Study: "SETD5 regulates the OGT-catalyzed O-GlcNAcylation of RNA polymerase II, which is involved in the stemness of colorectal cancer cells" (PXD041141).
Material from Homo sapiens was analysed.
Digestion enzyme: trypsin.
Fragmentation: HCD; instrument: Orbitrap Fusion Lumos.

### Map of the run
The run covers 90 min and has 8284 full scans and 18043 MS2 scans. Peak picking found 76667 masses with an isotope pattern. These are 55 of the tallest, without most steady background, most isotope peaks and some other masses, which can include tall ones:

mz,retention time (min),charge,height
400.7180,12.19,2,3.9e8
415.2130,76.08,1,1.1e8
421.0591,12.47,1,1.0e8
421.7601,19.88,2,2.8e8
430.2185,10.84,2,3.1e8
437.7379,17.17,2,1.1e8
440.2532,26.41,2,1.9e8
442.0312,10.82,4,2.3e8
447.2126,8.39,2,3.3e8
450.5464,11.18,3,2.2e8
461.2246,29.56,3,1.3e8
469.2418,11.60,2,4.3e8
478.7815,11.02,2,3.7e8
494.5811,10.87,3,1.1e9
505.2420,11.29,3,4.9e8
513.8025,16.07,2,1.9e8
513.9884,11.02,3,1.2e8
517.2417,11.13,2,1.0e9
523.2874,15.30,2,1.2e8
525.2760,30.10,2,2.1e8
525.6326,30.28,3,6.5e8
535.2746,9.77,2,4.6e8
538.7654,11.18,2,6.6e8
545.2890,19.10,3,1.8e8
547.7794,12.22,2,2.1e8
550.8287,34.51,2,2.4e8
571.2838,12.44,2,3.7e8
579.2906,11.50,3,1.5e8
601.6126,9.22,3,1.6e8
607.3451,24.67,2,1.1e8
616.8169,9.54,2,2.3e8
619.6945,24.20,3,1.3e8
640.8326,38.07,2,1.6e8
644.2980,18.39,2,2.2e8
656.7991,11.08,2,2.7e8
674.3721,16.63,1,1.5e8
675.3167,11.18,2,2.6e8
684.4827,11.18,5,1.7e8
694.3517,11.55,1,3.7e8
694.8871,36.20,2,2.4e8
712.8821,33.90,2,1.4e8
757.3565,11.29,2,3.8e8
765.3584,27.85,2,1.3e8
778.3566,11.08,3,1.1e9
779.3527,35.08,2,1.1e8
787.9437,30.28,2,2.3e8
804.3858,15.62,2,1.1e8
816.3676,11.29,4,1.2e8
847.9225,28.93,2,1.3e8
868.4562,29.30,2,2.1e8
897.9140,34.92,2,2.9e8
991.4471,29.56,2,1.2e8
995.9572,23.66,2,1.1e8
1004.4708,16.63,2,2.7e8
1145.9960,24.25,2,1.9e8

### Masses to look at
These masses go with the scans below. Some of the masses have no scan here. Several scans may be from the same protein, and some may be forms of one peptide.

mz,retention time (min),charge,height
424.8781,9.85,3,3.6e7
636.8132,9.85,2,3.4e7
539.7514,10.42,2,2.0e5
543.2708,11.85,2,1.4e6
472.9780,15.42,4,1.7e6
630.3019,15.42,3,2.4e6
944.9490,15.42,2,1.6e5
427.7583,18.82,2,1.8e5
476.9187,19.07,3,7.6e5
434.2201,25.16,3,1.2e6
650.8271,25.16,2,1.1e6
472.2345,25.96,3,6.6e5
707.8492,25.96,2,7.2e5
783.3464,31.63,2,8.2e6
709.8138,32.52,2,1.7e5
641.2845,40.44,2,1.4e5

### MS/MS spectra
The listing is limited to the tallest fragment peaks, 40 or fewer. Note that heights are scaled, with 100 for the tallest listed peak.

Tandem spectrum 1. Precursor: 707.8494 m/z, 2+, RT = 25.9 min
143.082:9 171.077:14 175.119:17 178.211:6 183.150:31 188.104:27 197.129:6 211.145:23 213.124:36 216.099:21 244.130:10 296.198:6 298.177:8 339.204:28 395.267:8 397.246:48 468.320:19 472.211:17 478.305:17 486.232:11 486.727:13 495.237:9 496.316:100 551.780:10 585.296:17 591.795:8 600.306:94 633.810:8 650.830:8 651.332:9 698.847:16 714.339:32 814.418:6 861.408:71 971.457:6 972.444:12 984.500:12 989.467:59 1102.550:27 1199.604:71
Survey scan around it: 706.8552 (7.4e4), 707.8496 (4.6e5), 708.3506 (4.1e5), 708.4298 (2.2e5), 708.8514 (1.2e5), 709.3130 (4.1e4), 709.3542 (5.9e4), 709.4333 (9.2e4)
What each peak is:
mz,ion
175.119,y(1) +R
472.211,y(3) +C(cam)H
585.296,y(4) +L
714.339,y(5) +E
861.408,y(6) +F
989.467,y(7) +Q
495.237,y(7)(2+)
1102.550,y(8) +L
551.780,y(8)(2+)
1199.604,y(9) +P
600.306,y(9)(2+)
650.830,y(10)(2+) +T
216.099,b(2) +NT
971.457,y(7)-H2O
972.444,y(7)-NH3
486.232,y(7)-H2O(2+)
486.727,y(7)-NH3(2+)
591.795,y(9)-NH3(2+)
188.104,a(2)
698.847,precursor-H2O(2+)
183.150,PL-CO internal
211.145,PL internal
339.204,PLQ internal
651.332,y(10)(2+) iso1
Peptide: NTPLQFELC(cam)HR, 99%

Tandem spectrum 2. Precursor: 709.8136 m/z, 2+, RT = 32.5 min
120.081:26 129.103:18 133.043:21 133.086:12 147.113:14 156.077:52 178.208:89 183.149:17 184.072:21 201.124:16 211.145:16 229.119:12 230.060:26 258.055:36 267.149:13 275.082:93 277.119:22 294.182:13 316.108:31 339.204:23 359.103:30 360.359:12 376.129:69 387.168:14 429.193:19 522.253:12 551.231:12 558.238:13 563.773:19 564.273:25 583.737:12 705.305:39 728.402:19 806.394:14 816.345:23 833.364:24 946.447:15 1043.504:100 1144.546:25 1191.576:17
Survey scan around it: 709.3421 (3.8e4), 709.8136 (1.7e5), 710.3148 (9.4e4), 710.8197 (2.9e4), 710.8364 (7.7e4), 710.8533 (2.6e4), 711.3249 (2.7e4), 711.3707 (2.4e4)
What each peak is:
mz,ion
156.077,y(1) +H
316.108,y(2) +C(cam)
429.193,y(3) +L
558.238,y(4) +E
705.305,y(5) +F
833.364,y(6) +Q
946.447,y(7) +L
1043.504,y(8) +P
522.253,y(8)(2+)
1144.546,y(9) +T
275.082,b(2) +C(cam)N
376.129,b(3) +T
816.345,y(6)-NH3
563.773,y(9)-H2O(2+)
258.055,b(2)-NH3
359.103,b(3)-NH3
133.043,a(1)
183.149,PL-CO internal
211.145,PL internal
277.119,FE internal
339.204,PLQ internal
728.402,PLQFEL internal
120.081,F immonium
564.273,y(9)-H2O(2+) iso1
Peptide: C(cam)NTPLQFELC(cam)H, 99%

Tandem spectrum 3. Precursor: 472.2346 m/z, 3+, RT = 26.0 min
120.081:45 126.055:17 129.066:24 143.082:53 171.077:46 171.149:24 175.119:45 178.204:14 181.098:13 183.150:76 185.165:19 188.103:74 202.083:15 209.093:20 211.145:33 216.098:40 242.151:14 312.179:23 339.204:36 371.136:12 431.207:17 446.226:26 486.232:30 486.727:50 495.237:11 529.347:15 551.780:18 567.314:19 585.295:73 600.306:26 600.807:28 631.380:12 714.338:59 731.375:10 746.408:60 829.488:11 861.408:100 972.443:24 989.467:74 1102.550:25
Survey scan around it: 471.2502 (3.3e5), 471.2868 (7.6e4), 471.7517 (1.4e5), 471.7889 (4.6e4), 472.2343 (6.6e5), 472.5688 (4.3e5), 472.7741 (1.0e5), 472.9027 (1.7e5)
The same neutral mass as scan 1, at another charge and at about the same time. Recurring here: that scan's y(4), y(5), y(6), y(7), y(7)(2+), y(8), y(8)(2+) and y(9)(2+).
What each peak is:
mz,ion
175.119,y(1) +R
312.179,y(2) +H
585.295,y(4) +LC(cam)
714.338,y(5) +E
861.408,y(6) +F
431.207,y(6)(2+)
989.467,y(7) +Q
495.237,y(7)(2+)
1102.550,y(8) +L
551.780,y(8)(2+)
600.306,y(9)(2+) +P
216.098,b(2) +NT
972.443,y(7)-NH3
486.232,y(7)-H2O(2+)
486.727,y(7)-NH3(2+)
188.103,a(2)
183.150,PL-CO internal
211.145,PL internal
242.151,LQ internal
339.204,PLQ internal
120.081,F immonium
600.807,y(9)(2+) iso1
Peptide: NTPLQFELC(cam)HR, 99%

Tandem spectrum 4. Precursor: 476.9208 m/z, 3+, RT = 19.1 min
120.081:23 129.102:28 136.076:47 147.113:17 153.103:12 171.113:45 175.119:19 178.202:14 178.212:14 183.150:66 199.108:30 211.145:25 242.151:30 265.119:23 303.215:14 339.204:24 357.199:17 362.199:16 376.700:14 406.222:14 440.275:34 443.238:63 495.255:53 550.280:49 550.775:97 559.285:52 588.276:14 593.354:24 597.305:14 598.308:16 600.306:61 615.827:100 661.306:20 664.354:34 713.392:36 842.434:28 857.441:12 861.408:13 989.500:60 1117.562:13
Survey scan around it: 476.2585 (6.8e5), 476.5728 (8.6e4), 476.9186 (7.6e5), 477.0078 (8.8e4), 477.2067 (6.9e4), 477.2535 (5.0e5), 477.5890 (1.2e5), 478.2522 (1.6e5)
What each peak is:
mz,ion
147.113,y(1) +K
303.215,y(2) +R
440.275,y(3) +H
600.306,y(4) +C(cam)
713.392,y(5) +L
357.199,y(5)(2+)
842.434,y(6) +E
989.500,y(7) +F
495.255,y(7)(2+)
1117.562,y(8) +Q
559.285,y(8)(2+)
615.827,y(9)(2+) +L
664.354,y(10)(2+) +P
443.238,y(10)(3+)
199.108,b(2) +TP
129.102,y(1)-H2O
550.280,y(8)-H2O(2+)
550.775,y(8)-NH3(2+)
171.113,a(2)
183.150,PL-CO internal
211.145,PL internal
242.151,LQ internal
339.204,PLQ internal
120.081,F immonium
Peptide: TPLQFELC(cam)HRK, 99%

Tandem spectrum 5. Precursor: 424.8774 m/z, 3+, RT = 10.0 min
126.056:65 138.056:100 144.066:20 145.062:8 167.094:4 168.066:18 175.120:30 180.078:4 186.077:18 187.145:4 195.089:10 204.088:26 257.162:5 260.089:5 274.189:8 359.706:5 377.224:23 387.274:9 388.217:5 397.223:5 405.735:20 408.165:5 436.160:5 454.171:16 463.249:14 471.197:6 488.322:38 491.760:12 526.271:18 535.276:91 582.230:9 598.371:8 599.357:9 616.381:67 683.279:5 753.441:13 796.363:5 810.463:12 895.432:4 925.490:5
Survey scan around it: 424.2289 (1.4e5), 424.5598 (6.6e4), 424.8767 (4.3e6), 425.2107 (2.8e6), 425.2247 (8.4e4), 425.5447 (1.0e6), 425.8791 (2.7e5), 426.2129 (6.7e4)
What each peak is:
mz,ion
175.120,y(1) +R
274.189,y(2) +V
387.274,y(3) +L
488.322,y(4) +T
616.381,y(5) +Q
753.441,y(6) +H
377.224,y(6)(2+)
810.463,y(7) +G
405.735,y(7)(2+)
925.490,y(8) +D
463.249,y(8)(2+)
491.760,y(9)(2+) +G
145.062,b(2) +SG
260.089,b(3) +D
454.171,b(5) +GH
582.230,b(6) +Q
683.279,b(7) +T
796.363,b(8) +L
895.432,b(9) +V
257.162,y(2)-NH3
598.371,y(5)-H2O
599.357,y(5)-NH3
397.223,y(7)-NH3(2+)
436.160,b(5)-H2O
138.056,HexNAc fragment oxonium
144.066,HexNAc fragment oxonium
168.066,HexNAc-2H2O oxonium
186.077,HexNAc-H2O oxonium
204.088,HexNAc oxonium
535.276,Y0(2+)
167.094,GH-CO internal
195.089,GH internal
Peptide: SGDGHQTLVR plus O-linked sugar of composition HexNAc1 (+203.079 Da), site not determined, 90%

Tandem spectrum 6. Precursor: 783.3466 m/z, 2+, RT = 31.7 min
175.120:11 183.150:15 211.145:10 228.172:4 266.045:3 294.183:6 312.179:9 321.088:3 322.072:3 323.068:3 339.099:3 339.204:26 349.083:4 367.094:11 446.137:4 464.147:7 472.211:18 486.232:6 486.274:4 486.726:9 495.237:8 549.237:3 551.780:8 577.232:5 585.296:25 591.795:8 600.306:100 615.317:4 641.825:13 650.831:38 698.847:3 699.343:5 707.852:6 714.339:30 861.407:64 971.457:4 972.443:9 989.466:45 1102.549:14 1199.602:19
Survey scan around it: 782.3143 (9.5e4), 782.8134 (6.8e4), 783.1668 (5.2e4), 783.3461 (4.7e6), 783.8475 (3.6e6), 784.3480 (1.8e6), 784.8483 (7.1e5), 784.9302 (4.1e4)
Relative to scan 1, the neutral mass is about 150.99 Da heavier. The peaks in common include that scan's y(6), y(7), y(7)(2+), y(8), y(8)(2+), y(9), y(9)(2+) and y(10)(2+). Moved by the same mass: that scan's b(2) to 367.094 (b(3) here).
What each peak is:
mz,ion
175.120,y(1) +R
312.179,y(2) +H
472.211,y(3) +C(cam)
585.296,y(4) +L
714.339,y(5) +E
861.407,y(6) +F
989.466,y(7) +Q
495.237,y(7)(2+)
1102.549,y(8) +L
551.780,y(8)(2+)
1199.602,y(9) +P
600.306,y(9)(2+)
650.831,y(10)(2+) +T
707.852,y(11)(2+) +N
266.045,b(2) +C(triox)N
367.094,b(3) +T
464.147,b(4) +P
577.232,b(5) +L
971.457,y(7)-H2O
972.443,y(7)-NH3
486.232,y(7)-H2O(2+)
486.726,y(7)-NH3(2+)
591.795,y(9)-NH3(2+)
641.825,y(10)-H2O(2+)
698.847,y(11)-H2O(2+)
699.343,y(11)-NH3(2+)
349.083,b(3)-H2O
446.137,b(4)-H2O
339.099,a(3)
549.237,a(5)
183.150,PL-CO internal
211.145,PL internal
339.204,PLQ internal
486.274,PLQF internal
615.317,PLQFE internal
Peptide: C(triox)NTPLQFELC(cam)HR, 90%

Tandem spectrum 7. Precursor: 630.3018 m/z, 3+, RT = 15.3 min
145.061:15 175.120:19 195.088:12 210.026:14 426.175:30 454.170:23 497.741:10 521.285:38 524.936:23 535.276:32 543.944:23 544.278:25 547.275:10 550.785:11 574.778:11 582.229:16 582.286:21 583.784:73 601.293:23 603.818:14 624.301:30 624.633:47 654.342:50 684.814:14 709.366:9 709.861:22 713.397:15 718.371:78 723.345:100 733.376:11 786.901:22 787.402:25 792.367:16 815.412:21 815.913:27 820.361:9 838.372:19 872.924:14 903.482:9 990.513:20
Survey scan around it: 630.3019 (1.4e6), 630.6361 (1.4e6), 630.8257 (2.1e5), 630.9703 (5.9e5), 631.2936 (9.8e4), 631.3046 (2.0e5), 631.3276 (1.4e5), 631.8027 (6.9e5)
What each peak is:
mz,ion
175.120,y(1) +R
521.285,y(4) +QAF
723.345,y(6) +SD
838.372,y(7) +N(deam)
497.741,y(8)(2+) +R
547.275,y(9)(2+) +V
603.818,y(10)(2+) +L
654.342,y(11)(2+) +T
718.371,y(12)(2+) +Q
786.901,y(13)(2+) +H
815.412,y(14)(2+) +G
543.944,y(14)(3+)
872.924,y(15)(2+) +D
582.286,y(15)(3+)
601.293,y(16)(3+) +G
145.061,b(2) +SG
454.170,b(5) +DGH
582.229,b(6) +Q
583.784,b(11)(2+)
684.814,b(13)(2+) +SD
820.361,y(7)-H2O
709.366,y(12)-H2O(2+)
709.861,y(12)-NH3(2+)
574.778,b(11)-H2O(2+)
426.175,a(5)
624.301,precursor-H2O(3+)
624.633,precursor-NH3(3+)
195.088,GH internal
544.278,y(14)(3+) iso1
787.402,y(13)(2+) iso1
815.913,y(14)(2+) iso1
Peptide: SGDGHQTLVRN(deam)SDQAFR, 99%

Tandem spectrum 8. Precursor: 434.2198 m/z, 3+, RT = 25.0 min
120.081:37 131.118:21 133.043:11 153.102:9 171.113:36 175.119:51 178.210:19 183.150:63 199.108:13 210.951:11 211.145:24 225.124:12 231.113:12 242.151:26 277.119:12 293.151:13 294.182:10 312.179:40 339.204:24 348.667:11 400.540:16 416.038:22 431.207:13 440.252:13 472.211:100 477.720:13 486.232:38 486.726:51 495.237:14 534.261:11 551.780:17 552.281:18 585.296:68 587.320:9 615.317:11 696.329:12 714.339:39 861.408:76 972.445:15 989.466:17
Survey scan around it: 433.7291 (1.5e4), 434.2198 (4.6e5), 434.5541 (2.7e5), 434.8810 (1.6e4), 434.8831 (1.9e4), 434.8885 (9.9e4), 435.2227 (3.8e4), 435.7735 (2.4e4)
Compared with scan 3, this peptide measures about 114.04 Da lighter. Recurring here: that scan's y(1), y(2), y(4), y(5), y(6), y(6)(2+), y(7)(2+) and y(8)(2+).
What each peak is:
mz,ion
175.119,y(1) +R
312.179,y(2) +H
472.211,y(3) +C(cam)
585.296,y(4) +L
293.151,y(4)(2+)
714.339,y(5) +E
861.408,y(6) +F
431.207,y(6)(2+)
495.237,y(7)(2+) +Q
551.780,y(8)(2+) +L
400.540,y(9)(3+) +P
199.108,b(2) +TP
440.252,b(4) +LQ
587.320,b(5) +F
696.329,y(5)-H2O
348.667,y(5)-H2O(2+)
486.232,y(7)-H2O(2+)
486.726,y(7)-NH3(2+)
294.182,b(3)-H2O
972.445,b(8)-NH3
171.113,a(2)
183.150,PL-CO internal
211.145,PL internal
242.151,LQ internal
277.119,FE internal
339.204,PLQ internal
615.317,PLQFE internal
120.081,F immonium
133.043,C(cam) immonium
552.281,y(8)(2+) iso1
Peptide: TPLQFELC(cam)HR, 99%

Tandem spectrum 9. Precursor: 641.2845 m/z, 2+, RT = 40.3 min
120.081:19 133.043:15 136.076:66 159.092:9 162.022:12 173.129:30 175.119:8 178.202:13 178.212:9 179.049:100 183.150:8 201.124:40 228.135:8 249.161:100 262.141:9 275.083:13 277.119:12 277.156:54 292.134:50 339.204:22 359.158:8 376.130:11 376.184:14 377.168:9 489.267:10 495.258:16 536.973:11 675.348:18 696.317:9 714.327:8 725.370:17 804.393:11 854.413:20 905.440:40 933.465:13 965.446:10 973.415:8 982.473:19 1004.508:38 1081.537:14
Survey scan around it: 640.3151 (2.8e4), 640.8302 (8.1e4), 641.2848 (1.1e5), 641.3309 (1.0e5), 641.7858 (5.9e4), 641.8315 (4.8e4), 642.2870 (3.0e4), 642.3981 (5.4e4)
Against scan 2, this peptide measures about 137.06 Da lighter. Recurring here: scan 2's b(2) and b(3). Moved by the same mass: that scan's y(2) to 179.049 (y(1) here), y(3) to 292.134 (y(2) here).
What each peak is:
mz,ion
179.049,y(1) +C(cam)
292.134,y(2) +L
275.083,b(2) +C(cam)N
376.130,b(3) +T
714.327,b(6) +PLQ
696.317,b(6)-H2O
973.415,b(8)-NH3
133.043,a(1)
339.204,PLQ internal
120.081,F immonium
Peptide: C(cam)NTPLQFELC(cam), 99%

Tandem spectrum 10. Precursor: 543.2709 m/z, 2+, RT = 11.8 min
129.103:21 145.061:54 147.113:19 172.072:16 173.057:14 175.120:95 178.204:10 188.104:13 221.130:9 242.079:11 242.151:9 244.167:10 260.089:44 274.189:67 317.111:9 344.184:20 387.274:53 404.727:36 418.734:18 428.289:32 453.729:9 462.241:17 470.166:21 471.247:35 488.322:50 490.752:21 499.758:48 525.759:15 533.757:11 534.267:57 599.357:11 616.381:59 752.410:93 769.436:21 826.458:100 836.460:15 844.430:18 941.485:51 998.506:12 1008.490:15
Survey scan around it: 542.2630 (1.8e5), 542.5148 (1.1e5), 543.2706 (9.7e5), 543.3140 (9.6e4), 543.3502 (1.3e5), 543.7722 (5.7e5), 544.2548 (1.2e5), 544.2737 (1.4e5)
Compared with scan 7, the neutral mass is about 803.36 Da lighter. The peaks in common include scan 7's b(2) and y(1). Shifted by that mass, divided by the ion's charge: that scan's y(15)(2+) to 471.247 (y(8)(2+) here).
What each peak is:
mz,ion
175.120,y(1) +R
274.189,y(2) +V
387.274,y(3) +L
488.322,y(4) +T
616.381,y(5) +Q
769.436,y(6) +H(ox)
826.458,y(7) +G
941.485,y(8) +D
471.247,y(8)(2+)
998.506,y(9) +G
499.758,y(9)(2+)
145.061,b(2) +SG
260.089,b(3) +D
317.111,b(4) +G
470.166,b(5) +H(ox)
599.357,y(5)-NH3
752.410,y(6)-NH3
404.727,y(7)-H2O(2+)
462.241,y(8)-H2O(2+)
490.752,y(9)-H2O(2+)
242.079,b(3)-H2O
534.267,precursor-H2O(2+)
173.057,GD internal
Peptide: SGDGH(ox)QTLVR, 90%

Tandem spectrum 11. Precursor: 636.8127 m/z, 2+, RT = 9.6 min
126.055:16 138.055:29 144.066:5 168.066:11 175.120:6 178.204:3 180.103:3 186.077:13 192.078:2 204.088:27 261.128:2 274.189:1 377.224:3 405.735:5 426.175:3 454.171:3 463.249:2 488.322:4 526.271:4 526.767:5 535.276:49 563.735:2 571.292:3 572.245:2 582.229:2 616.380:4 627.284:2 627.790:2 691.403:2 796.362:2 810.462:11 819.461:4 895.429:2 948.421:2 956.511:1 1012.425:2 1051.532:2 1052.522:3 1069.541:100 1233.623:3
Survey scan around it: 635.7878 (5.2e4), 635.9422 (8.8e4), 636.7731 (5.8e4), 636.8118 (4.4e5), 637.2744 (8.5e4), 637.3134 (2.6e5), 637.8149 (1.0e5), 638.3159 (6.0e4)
What each peak is:
mz,ion
175.120,y(1) +R
274.189,y(2) +V
488.322,y(4) +TL
616.380,y(5) +Q
377.224,y(6)(2+) +H
810.462,y(7) +G
405.735,y(7)(2+)
463.249,y(8)(2+) +D
454.171,b(5)
582.229,b(6) +Q
796.362,b(8) +TL
895.429,b(9) +V
426.175,a(5)
138.055,HexNAc fragment oxonium
144.066,HexNAc fragment oxonium
168.066,HexNAc-2H2O oxonium
186.077,HexNAc-H2O oxonium
204.088,HexNAc oxonium
535.276,Y0(2+)
1069.541,Y0
Peptide: SGDGHQTLVR and O-linked sugar of composition HexNAc1 (+203.079 Da), position not fixed by the fragments, 90%

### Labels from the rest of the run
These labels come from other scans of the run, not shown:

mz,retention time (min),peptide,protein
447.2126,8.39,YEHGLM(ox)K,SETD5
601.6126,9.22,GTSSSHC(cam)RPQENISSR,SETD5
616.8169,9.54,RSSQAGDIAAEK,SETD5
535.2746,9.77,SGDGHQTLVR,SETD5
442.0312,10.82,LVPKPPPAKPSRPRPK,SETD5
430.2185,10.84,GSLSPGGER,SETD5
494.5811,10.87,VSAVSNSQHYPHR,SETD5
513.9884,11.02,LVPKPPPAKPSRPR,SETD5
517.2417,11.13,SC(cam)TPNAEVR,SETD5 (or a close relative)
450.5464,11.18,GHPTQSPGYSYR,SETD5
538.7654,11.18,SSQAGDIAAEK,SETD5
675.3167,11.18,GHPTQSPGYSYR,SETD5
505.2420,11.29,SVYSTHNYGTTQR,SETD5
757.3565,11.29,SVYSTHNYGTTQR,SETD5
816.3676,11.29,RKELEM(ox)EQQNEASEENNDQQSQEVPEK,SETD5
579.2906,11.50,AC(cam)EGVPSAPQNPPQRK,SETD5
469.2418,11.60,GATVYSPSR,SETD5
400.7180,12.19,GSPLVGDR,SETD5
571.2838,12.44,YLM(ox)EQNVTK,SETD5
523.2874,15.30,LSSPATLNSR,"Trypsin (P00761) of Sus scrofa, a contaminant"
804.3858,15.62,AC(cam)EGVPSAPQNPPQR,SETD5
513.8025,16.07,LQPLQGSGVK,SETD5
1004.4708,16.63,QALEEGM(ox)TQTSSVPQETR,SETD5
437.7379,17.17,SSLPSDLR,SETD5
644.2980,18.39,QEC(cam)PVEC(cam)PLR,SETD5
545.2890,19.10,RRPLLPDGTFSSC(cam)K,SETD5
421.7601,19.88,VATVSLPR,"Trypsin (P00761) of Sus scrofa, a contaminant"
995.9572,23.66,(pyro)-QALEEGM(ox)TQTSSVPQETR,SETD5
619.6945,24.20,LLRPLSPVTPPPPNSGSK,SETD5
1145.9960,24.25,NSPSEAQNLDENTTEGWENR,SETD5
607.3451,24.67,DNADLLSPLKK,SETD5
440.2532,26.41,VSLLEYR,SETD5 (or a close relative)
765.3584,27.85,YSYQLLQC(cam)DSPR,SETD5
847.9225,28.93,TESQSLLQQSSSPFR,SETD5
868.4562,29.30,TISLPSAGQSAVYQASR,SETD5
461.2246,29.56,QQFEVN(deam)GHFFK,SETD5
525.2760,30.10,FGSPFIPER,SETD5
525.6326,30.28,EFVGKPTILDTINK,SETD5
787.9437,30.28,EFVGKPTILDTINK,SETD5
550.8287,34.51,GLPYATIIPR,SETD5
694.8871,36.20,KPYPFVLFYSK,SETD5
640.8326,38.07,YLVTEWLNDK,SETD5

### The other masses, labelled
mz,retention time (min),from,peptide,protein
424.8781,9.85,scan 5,SGDGHQTLVR with O-linked sugar of composition HexNAc1 (+203.079 Da); the site is not settled,SETD5
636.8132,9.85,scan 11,"SGDGHQTLVR and O-linked sugar of composition HexNAc1 (+203.079 Da), position not fixed by the fragments",SETD5
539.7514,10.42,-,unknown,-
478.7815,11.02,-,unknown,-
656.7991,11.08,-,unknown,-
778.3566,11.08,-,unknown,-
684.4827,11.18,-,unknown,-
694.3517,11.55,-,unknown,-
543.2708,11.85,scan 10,SGDGH(ox)QTLVR,SETD5
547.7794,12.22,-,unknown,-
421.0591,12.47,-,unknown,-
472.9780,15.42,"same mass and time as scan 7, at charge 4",SGDGHQTLVRN(deam)SDQAFR,SETD5
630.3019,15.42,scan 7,SGDGHQTLVRN(deam)SDQAFR,SETD5
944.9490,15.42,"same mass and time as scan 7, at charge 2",SGDGHQTLVRN(deam)SDQAFR,SETD5
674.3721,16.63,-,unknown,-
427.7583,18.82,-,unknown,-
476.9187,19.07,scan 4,TPLQFELC(cam)HRK,SETD5
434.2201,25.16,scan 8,TPLQFELC(cam)HR,SETD5
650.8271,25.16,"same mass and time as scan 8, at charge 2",TPLQFELC(cam)HR,SETD5
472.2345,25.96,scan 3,NTPLQFELC(cam)HR,SETD5
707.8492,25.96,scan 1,NTPLQFELC(cam)HR,SETD5
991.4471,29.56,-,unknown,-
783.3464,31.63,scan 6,C(triox)NTPLQFELC(cam)HR,SETD5
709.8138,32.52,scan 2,C(cam)NTPLQFELC(cam)H,SETD5
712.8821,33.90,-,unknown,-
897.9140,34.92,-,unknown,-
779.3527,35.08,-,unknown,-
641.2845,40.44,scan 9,C(cam)NTPLQFELC(cam),SETD5
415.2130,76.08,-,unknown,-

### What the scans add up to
- Scans 1, 2, 3, 4, 5, 6, 7, 8, 9, 10 and 11: 8 peptides of Histone-lysine N-methyltransferase SETD5 (SETD5, Q9C0A6). These scans cover residues 901-913 and 962-978 of its 1442 residues.